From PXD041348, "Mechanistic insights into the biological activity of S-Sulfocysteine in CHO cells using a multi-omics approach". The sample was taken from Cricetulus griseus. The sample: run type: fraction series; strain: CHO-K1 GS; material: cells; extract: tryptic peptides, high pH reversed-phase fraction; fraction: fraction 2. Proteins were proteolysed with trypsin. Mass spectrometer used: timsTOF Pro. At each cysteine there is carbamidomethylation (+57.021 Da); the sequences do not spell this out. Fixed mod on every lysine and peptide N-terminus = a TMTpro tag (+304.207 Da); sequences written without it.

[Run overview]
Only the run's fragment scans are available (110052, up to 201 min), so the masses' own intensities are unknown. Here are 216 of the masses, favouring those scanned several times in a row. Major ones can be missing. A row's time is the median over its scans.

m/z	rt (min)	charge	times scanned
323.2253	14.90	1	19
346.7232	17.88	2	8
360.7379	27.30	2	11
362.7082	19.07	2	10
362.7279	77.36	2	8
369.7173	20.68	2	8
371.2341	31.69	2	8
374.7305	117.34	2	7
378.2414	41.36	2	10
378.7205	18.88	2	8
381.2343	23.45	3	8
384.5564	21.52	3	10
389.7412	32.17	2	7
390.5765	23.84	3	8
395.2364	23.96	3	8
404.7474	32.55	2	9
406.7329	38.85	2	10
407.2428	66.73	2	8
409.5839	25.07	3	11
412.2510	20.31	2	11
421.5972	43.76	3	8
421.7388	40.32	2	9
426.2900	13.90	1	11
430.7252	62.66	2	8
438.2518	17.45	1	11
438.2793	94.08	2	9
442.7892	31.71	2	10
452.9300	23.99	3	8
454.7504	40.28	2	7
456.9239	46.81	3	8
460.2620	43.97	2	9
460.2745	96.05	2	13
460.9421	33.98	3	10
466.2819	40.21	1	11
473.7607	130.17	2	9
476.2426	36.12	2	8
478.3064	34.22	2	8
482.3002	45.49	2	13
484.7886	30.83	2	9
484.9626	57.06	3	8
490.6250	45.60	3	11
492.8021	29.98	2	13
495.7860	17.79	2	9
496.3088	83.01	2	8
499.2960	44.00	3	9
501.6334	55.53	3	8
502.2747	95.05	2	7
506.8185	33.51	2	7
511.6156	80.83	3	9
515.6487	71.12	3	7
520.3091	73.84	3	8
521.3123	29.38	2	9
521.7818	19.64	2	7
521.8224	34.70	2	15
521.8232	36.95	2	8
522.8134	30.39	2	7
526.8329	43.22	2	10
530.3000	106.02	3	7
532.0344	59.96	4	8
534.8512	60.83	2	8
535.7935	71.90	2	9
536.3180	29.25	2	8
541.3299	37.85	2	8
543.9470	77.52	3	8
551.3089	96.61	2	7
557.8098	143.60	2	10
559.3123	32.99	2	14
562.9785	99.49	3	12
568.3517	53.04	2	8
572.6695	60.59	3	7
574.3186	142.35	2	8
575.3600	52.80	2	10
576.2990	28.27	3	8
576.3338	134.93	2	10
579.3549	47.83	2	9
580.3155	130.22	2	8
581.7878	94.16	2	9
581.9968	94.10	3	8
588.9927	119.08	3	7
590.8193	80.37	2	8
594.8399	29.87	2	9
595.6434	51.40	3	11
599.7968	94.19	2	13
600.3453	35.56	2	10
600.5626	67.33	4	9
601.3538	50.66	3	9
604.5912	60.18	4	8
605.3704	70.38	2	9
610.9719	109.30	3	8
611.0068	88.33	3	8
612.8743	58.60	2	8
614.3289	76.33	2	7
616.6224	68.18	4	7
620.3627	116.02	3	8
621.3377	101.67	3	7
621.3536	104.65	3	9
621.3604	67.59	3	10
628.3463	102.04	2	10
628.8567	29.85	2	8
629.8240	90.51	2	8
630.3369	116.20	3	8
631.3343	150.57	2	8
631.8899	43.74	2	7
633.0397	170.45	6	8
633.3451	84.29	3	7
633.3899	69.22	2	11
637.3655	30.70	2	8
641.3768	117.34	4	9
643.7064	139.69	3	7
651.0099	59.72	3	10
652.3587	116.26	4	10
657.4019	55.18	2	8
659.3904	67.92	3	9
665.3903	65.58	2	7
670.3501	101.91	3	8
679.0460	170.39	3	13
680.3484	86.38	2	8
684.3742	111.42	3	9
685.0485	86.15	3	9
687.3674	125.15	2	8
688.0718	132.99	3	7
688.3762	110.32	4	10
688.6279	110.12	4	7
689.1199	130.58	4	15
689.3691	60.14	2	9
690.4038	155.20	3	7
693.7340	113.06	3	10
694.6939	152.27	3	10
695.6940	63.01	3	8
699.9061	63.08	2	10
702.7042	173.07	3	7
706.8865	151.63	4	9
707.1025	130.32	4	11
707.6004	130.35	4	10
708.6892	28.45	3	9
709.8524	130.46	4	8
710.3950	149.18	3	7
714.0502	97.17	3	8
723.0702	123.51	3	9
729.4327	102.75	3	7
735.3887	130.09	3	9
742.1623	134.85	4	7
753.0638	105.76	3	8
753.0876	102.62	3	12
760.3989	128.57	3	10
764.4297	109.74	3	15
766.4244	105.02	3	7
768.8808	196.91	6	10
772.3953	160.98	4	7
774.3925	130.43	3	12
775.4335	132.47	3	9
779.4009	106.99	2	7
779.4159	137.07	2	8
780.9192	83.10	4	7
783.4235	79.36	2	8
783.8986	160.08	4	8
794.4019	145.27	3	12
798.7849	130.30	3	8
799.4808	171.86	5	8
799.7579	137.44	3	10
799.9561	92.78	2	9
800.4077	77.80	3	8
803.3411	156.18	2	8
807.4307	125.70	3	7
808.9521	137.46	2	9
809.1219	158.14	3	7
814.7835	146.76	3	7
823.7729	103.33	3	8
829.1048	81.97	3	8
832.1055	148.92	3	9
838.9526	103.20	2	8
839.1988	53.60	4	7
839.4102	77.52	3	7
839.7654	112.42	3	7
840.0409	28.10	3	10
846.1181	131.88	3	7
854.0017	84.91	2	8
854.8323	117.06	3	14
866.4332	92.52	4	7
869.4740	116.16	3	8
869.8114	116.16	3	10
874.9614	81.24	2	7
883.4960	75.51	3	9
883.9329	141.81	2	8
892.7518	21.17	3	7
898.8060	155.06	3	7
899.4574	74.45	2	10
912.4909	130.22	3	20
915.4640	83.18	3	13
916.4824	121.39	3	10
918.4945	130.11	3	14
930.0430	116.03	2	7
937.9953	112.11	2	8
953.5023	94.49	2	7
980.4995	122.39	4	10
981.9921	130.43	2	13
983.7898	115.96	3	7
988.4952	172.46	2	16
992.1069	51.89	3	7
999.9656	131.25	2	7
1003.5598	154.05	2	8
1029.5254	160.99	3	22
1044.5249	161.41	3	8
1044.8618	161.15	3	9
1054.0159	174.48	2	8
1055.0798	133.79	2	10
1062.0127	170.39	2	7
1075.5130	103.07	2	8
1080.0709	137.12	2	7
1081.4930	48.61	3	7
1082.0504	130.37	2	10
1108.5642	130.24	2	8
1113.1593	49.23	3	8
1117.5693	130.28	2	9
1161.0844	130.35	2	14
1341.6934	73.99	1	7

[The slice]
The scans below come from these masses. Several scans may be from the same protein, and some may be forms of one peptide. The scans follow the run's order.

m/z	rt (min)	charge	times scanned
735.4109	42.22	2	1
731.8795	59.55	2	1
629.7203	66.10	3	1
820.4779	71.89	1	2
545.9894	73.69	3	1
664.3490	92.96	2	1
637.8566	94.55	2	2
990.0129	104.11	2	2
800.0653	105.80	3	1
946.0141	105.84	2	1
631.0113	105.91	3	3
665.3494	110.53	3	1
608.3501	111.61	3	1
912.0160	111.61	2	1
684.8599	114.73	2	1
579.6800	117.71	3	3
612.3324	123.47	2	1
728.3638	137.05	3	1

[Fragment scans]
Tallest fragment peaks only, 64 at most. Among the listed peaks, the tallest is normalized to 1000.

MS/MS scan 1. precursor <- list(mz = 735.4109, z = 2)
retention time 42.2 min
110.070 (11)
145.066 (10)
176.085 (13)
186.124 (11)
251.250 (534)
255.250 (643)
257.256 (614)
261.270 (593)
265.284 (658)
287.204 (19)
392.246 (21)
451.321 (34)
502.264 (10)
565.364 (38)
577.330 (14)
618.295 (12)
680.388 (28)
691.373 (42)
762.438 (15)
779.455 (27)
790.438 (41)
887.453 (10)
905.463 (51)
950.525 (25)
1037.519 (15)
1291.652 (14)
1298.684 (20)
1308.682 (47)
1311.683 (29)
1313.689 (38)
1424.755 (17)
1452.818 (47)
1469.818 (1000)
Leading candidate: SQGNVDNK
Match confidence: fairly confident
Not ruled out: none close
Assigned peaks: 451.321 [y1] | 565.364 [y2] | 680.388 [y3] | 779.455 [y4] | 950.525 [y6] | 392.246 [b1] | 577.330 [b3] | 691.373 [b4] | 790.438 [b5] | 905.463 [b6] | 762.438 [y4-NH3] | 887.453 [b6-H2O] | 1469.818 [precursor]

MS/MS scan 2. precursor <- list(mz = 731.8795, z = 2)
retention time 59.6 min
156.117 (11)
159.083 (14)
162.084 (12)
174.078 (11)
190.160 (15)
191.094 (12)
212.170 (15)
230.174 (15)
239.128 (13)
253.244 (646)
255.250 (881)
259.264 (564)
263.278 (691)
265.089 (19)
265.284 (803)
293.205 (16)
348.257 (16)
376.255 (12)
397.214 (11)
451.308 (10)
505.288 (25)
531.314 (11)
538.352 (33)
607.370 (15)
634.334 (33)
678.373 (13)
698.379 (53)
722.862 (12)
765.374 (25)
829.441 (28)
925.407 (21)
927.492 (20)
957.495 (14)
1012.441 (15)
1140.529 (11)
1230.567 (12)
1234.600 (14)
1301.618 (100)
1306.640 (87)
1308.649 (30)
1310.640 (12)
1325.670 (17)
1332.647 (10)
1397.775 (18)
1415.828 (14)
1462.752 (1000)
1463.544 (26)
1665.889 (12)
Leading candidate: AEEMCSK
Match confidence: leaning
Not ruled out: none close
Assigned peaks: 538.352 [y2] | 698.379 [y3] | 376.255 [b1] | 505.288 [b2] | 634.334 [b3] | 765.374 [b4] | 925.407 [b5] | 1012.441 [b6] | 348.257 [a1] | 722.862 [precursor-H2O++] | 1462.752 [precursor]

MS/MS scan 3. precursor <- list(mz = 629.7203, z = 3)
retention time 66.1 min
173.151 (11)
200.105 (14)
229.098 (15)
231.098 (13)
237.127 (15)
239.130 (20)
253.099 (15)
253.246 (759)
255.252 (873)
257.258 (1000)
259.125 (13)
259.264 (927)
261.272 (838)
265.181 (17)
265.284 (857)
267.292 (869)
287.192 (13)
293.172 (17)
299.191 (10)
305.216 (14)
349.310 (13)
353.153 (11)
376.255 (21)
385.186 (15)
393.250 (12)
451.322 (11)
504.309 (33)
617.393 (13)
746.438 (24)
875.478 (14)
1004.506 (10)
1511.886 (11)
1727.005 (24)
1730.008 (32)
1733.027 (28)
Leading candidate: AQIEEEKK
Match confidence: tentative
Not ruled out: AQLEEEKK [tentative]
Mass alone cannot separate the I and L versions.
Assigned peaks (best match): 451.322 [y1] | 1511.886 [y7] | 376.255 [b1] | 504.309 [b2] | 617.393 [b3] | 746.438 [b4] | 875.478 [b5] | 1004.506 [b6] | 305.216 [intact tag]

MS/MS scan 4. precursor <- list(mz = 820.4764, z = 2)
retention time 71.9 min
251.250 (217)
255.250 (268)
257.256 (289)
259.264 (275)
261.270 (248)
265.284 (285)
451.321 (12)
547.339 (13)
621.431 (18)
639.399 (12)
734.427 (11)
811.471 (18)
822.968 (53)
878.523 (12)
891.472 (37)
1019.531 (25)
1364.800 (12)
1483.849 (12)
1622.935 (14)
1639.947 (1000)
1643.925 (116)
Leading candidate: IESQEQVAK
Match confidence: fairly confident
Not ruled out: none close
Assigned peaks: 451.321 [y1] | 621.431 [y3] | 878.523 [y5] | 547.339 [b2] | 891.472 [b5] | 1019.531 [b6] | 811.471 [precursor-H2O++] | 1639.947 [precursor]

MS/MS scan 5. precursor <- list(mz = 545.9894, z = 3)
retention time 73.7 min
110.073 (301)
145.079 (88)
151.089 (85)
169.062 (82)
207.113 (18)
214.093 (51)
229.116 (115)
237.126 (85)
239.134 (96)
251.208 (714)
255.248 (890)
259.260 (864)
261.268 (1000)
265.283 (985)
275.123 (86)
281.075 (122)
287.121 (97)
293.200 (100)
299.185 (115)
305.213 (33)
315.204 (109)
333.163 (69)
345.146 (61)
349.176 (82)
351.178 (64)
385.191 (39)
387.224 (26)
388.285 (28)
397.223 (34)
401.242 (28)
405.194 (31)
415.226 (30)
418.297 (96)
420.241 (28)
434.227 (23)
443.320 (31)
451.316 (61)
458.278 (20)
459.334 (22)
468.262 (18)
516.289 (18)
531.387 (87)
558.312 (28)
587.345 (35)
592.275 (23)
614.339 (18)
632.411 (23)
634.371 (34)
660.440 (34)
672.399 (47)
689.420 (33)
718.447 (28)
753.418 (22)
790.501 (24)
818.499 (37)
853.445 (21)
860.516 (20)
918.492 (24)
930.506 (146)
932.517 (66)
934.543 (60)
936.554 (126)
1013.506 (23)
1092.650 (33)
Leading candidate: ILEGTETHK
Match confidence: fairly confident
Not ruled out: none close
Assigned peaks: 451.316 [y1] | 689.420 [y3] | 418.297 [b1] | 531.387 [b2] | 818.499 [b5] | 672.399 [y3-NH3] | 790.501 [a5] | 110.073 [immonium H] | 305.213 [intact tag]

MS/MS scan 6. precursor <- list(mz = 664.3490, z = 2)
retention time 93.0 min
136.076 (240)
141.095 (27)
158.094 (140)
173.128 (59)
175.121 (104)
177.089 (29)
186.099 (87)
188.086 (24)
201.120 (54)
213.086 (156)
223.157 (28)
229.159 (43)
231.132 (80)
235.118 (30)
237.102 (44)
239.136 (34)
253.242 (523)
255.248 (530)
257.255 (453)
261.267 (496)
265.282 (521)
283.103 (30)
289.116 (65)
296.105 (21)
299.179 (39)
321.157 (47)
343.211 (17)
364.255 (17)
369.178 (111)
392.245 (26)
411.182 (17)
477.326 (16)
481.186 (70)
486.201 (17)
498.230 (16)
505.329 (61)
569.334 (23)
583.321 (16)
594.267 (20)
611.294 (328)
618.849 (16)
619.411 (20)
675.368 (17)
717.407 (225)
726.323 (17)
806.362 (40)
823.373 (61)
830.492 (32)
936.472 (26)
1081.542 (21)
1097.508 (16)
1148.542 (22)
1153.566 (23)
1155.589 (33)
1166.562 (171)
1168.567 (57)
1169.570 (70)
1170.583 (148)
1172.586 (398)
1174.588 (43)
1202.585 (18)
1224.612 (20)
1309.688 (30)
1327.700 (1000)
Leading candidate: no confident match

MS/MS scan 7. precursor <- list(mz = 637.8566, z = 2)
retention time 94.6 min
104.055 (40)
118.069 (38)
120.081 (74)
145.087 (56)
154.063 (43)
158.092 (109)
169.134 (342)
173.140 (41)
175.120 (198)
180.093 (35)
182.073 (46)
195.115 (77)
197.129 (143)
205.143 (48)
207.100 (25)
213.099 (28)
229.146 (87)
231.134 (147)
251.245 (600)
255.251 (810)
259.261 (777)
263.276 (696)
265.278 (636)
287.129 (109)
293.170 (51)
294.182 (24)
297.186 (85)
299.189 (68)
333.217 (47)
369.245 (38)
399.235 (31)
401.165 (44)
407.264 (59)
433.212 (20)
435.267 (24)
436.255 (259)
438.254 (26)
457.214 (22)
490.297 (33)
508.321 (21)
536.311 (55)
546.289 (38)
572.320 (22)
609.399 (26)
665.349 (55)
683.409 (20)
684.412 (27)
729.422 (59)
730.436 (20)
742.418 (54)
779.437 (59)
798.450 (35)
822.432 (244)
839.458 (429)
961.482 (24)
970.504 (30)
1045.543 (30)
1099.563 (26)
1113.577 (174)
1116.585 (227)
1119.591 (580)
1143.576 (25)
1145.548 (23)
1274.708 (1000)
Leading candidate: MPPVLEER
Match confidence: confident
Not ruled out: none close
Assigned peaks: 175.120 [y1] | 433.212 [y3] | 546.289 [y4] | 742.418 [y6] | 839.458 [y7] | 436.255 [b1] | 729.422 [b4] | 158.092 [y1-NH3] | 822.432 [y7-NH3] | 1274.708 [precursor] | 104.055 [immonium M]

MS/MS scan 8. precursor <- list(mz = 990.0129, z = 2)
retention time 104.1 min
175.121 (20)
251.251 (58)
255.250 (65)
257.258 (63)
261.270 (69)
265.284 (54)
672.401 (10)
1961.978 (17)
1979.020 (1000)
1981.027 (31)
Leading candidate: SECLNNIGDSSPLIR
Match confidence: tentative
Not ruled out: none close
Assigned peaks: 175.121 [y1] | 672.401 [y6] | 1979.020 [precursor]

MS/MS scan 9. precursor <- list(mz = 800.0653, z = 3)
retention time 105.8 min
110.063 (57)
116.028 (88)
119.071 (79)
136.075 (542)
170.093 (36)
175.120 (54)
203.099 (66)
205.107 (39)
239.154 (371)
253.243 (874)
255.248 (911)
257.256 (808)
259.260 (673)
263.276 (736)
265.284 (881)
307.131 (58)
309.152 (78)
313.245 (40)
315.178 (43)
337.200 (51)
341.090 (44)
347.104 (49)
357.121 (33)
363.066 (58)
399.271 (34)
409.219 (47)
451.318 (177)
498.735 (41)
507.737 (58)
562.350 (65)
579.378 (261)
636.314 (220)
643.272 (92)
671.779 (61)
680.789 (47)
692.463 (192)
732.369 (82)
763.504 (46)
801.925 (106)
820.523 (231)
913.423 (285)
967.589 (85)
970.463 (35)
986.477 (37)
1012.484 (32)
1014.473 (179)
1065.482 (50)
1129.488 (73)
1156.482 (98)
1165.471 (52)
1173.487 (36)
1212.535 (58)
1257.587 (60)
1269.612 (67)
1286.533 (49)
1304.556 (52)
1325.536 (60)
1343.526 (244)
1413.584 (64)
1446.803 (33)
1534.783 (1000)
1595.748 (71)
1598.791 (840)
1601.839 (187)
Leading candidate: SEDYNTCEGAFGALQK
Match confidence: confident
Not ruled out: none close
Assigned peaks: 451.318 [y1] | 579.378 [y2] | 692.463 [y3] | 763.504 [y4] | 820.523 [y5] | 967.589 [y6] | 636.314 [b3] | 913.423 [b5] | 1014.473 [b6] | 562.350 [y2-NH3] | 1156.482 [b7-H2O] | 1343.526 [b9-NH3] | 1413.584 [b10-H2O] | 986.477 [a6] | 347.104 [internal CEG] | 136.075 [immonium Y]

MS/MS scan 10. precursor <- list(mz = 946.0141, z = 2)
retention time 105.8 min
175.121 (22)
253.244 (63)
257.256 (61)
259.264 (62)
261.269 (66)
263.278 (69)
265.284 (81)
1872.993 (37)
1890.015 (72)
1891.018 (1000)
Leading candidate: NLGSINTELQDVQR
Match confidence: tentative
Not ruled out: none close
Assigned peaks: 175.121 [y1] | 1891.018 [precursor]

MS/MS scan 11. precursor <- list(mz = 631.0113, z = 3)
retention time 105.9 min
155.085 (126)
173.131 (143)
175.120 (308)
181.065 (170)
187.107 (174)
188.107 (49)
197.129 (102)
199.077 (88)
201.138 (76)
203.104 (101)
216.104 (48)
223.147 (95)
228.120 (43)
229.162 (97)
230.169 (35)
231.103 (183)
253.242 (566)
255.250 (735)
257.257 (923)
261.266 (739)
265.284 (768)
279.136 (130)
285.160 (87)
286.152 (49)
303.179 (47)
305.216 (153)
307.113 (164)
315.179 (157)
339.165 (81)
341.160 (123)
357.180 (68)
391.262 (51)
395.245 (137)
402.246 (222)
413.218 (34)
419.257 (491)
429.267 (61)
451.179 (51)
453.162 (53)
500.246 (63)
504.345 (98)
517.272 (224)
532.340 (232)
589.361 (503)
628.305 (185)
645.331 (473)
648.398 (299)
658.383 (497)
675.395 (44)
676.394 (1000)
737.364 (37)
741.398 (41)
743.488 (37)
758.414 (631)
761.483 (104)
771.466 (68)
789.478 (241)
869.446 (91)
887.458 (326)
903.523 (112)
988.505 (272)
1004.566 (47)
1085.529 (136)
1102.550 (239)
Leading candidate: NLGSINTELQDVQR
Match confidence: confident
Not ruled out: none close
Assigned peaks: 175.120 [y1] | 303.179 [y2] | 402.246 [y3] | 517.272 [y4] | 645.331 [y5] | 758.414 [y6] | 887.458 [y7] | 988.505 [y8] | 1102.550 [y9] | 419.257 [b1] | 532.340 [b2] | 589.361 [b3] | 676.394 [b4] | 789.478 [b5] | 903.523 [b6] | 1004.566 [b7] | 286.152 [y2-NH3] | 500.246 [y4-NH3] | 628.305 [y5-NH3] | 869.446 [y7-H2O] | 1085.529 [y9-NH3] | 658.383 [b4-H2O] | 771.466 [b5-H2O] | 391.262 [a1] | 504.345 [a2] | 648.398 [a4] | 761.483 [a5] | 305.216 [intact tag]

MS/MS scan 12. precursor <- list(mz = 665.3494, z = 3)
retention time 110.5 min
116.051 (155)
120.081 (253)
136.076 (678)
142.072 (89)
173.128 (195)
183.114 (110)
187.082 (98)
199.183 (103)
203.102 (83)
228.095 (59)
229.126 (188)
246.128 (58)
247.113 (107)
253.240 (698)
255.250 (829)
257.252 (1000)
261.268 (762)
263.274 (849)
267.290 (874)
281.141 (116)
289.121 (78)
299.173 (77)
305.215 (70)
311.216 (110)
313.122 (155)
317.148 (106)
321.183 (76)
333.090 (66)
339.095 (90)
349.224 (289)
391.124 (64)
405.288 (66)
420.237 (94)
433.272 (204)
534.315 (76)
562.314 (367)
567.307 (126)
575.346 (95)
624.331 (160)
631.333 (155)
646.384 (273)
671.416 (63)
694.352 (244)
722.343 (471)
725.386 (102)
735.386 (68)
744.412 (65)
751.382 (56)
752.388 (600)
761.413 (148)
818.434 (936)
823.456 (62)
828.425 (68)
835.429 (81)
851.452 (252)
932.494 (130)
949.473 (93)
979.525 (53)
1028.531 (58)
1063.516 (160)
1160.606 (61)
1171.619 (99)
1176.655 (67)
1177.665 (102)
Leading candidate: QECLNNIGDASSLIR
Match confidence: confident
Not ruled out: none close
Assigned peaks: 575.346 [y5] | 646.384 [y6] | 761.413 [y7] | 818.434 [y8] | 433.272 [b1] | 562.314 [b2] | 722.343 [b3] | 835.429 [b4] | 949.473 [b5] | 1063.516 [b6] | 1028.531 [y10-NH3] | 534.315 [a2] | 694.352 [a3] | 305.215 [intact tag]

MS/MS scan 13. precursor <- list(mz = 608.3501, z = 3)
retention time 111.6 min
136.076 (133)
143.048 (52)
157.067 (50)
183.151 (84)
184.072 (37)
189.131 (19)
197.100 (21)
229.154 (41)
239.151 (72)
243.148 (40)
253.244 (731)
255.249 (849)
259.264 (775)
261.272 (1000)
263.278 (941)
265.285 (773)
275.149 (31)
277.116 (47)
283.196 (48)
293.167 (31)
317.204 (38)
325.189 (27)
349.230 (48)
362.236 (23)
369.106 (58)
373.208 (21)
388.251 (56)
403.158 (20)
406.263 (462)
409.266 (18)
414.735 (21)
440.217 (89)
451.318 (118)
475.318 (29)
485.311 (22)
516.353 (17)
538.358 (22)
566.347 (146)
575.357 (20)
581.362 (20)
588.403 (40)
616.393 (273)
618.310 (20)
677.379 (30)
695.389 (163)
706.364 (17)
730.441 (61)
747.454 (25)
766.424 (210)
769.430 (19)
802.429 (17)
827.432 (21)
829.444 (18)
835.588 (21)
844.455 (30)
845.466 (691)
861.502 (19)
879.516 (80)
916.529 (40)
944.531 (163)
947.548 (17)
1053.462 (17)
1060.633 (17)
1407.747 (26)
Leading candidate: TPINDVLAEDK
Match confidence: confident
Not ruled out: none close
Assigned peaks: 451.318 [y1] | 566.347 [y2] | 695.389 [y3] | 766.424 [y4] | 879.516 [y5] | 406.263 [b1] | 616.393 [b3] | 730.441 [b4] | 845.466 [b5] | 944.531 [b6] | 677.379 [y3-H2O] | 861.502 [y5-H2O] | 485.311 [b2-H2O] | 475.318 [a2] | 588.403 [a3] | 325.189 [internal PIN]

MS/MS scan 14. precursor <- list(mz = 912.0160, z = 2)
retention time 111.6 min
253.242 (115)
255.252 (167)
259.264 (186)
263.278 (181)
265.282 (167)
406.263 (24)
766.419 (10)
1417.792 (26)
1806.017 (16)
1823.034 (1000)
Leading candidate: TPINDVLAEDK
Match confidence: tentative
Not ruled out: none close
Assigned peaks: 766.419 [y4] | 1417.792 [y10] | 406.263 [b1] | 1823.034 [precursor]

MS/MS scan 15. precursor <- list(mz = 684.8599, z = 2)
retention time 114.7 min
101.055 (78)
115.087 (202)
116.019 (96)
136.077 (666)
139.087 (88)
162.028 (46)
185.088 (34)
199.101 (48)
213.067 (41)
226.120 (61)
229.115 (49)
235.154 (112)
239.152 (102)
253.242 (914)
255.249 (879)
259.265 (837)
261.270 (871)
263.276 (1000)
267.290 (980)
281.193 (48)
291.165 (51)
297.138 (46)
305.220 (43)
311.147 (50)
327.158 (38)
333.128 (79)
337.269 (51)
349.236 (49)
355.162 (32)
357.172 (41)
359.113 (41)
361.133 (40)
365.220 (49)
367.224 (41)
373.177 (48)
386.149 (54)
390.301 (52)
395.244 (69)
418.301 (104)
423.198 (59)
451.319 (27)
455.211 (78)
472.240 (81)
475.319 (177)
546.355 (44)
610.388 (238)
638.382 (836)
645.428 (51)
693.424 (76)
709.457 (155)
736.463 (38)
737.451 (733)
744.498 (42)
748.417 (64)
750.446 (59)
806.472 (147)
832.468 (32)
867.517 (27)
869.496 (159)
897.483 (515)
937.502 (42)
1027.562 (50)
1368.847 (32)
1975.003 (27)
Leading candidate: LGYVCPQEV
Match confidence: confident
Not ruled out: none close
Assigned peaks: 472.240 [y4] | 418.301 [b1] | 475.319 [b2] | 638.382 [b3] | 737.451 [b4] | 897.483 [b5] | 229.115 [y2-H2O] | 455.211 [y4-NH3] | 390.301 [a1] | 610.388 [a3] | 709.457 [a4] | 355.162 [internal PQE] | 386.149 [internal CPQ] | 136.077 [immonium Y]

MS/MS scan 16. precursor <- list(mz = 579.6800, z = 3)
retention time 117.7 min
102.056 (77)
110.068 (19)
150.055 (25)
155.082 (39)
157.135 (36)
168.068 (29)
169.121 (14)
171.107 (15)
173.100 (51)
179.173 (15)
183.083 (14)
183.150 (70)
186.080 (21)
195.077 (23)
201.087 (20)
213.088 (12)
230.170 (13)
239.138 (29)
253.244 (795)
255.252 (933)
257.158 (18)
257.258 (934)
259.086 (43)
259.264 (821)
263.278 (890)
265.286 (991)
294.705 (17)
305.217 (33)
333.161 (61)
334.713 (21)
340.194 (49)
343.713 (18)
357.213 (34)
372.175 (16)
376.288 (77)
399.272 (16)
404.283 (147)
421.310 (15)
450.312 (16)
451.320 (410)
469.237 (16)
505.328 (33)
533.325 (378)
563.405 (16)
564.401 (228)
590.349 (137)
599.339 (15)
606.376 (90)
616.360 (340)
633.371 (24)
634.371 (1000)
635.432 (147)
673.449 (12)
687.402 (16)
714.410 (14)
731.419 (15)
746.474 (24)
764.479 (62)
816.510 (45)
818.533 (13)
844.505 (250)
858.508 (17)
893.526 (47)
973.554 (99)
Leading candidate: VETPLEEAIK
Match confidence: confident
Not ruled out: none close
Assigned peaks: 451.320 [y1] | 564.401 [y2] | 635.432 [y3] | 764.479 [y4] | 893.526 [y5] | 404.283 [b1] | 533.325 [b2] | 634.371 [b3] | 731.419 [b4] | 844.505 [b5] | 973.554 [b6] | 746.474 [y4-H2O] | 616.360 [b3-H2O] | 376.288 [a1] | 505.328 [a2] | 606.376 [a3] | 816.510 [a5] | 372.175 [internal LEE] | 102.056 [immonium E]

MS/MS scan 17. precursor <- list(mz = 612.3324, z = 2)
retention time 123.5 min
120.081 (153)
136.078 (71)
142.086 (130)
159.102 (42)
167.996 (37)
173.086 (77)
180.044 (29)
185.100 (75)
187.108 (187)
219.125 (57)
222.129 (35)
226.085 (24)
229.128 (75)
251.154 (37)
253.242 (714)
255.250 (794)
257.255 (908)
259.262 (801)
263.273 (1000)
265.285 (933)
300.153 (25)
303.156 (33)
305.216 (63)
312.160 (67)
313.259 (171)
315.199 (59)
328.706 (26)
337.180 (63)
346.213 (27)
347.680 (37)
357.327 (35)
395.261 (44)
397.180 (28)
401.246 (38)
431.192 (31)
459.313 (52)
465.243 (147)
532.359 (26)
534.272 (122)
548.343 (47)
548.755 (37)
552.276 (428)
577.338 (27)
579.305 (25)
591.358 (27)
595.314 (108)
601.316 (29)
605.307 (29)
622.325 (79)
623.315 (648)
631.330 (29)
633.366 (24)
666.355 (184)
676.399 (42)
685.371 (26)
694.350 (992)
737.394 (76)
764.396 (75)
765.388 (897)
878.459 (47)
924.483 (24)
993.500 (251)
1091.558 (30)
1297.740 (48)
Leading candidate: CSAAALDVL
Match confidence: confident
Not ruled out: none close
Assigned peaks: 465.243 [b1] | 552.276 [b2] | 623.315 [b3] | 694.350 [b4] | 765.388 [b5] | 878.459 [b6] | 993.500 [b7] | 534.272 [b2-H2O] | 605.307 [b3-H2O] | 595.314 [a3] | 666.355 [a4] | 737.394 [a5] | 300.153 [internal ALD] | 305.216 [intact tag]

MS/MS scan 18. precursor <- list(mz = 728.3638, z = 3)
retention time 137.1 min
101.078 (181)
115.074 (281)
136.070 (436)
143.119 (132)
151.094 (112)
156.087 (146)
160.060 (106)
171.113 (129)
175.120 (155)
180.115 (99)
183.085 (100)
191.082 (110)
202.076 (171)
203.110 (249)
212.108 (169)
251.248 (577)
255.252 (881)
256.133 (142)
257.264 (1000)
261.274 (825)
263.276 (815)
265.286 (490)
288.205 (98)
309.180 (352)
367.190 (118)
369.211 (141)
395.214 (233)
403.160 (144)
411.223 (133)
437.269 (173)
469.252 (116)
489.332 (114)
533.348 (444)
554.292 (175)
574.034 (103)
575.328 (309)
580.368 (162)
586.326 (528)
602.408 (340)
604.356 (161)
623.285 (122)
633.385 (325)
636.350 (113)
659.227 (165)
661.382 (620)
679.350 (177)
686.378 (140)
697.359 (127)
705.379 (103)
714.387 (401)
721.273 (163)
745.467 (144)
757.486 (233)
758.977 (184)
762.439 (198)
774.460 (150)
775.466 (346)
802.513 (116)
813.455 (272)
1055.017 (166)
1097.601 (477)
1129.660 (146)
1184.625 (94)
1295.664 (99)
Leading candidate: no peptide assigned

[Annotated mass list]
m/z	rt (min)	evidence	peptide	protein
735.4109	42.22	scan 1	SQGNVDNK	Morf4l2
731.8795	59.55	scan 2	AEEMCSK (uncertain)	Naa15, if the peptide is right
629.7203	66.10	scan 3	AQIEEEKK (I or L uncertain)	Naa15
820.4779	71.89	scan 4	IESQEQVAK	RING-type E3 ubiquitin transferase (G3HA59)
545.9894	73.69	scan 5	ILEGTETHK	Mrps22
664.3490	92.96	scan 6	unlabelled	-
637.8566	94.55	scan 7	MPPVLEER	Mrps22
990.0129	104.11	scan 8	SECLNNIGDSSPLIR (uncertain)	Transportin-1 (A0A061IFX0), if the peptide is right
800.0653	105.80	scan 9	SEDYNTCEGAFGALQK	Transportin-1 (A0A061IFX0)
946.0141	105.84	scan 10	NLGSINTELQDVQR (uncertain)	Sec22b, if the peptide is right
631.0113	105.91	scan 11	NLGSINTELQDVQR	Sec22b
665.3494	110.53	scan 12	QECLNNIGDASSLIR	a variant or close relative of Transportin-1 (A0A061IFX0)
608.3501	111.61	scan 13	TPINDVLAEDK	Mrps22
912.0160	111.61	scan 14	TPINDVLAEDK (uncertain)	Mrps22, if the peptide is right
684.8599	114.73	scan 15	LGYVCPQEV	Transportin-1 (A0A061IFX0)
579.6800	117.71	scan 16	VETPLEEAIK	Naa15
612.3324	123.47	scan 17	CSAAALDVL	Transportin-1 (A0A061IFX0)
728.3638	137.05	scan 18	unlabelled	-

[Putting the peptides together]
- Scans 3 and 16: 2 peptides of N-alpha-acetyltransferase 15, NatA auxiliary subunit isoform X2 (Naa15, A0A8C2MAB8). These scans cover residues 606-613 and 650-659 of its 865 residues. Scan 2 may belong here too.
- Scans 5, 7 and 13: 3 peptides of 28S ribosomal protein S22, mitochondrial (Mrps22, G3GSW2). These scans cover residues 127-154 of its 359 residues. Scan 14 may belong here too.
- Scans 9, 12, 15 and 17: 4 peptides of Transportin-1 (H671_2g5755, A0A061IFX0) or of its close relatives. Scan 8 may belong here too.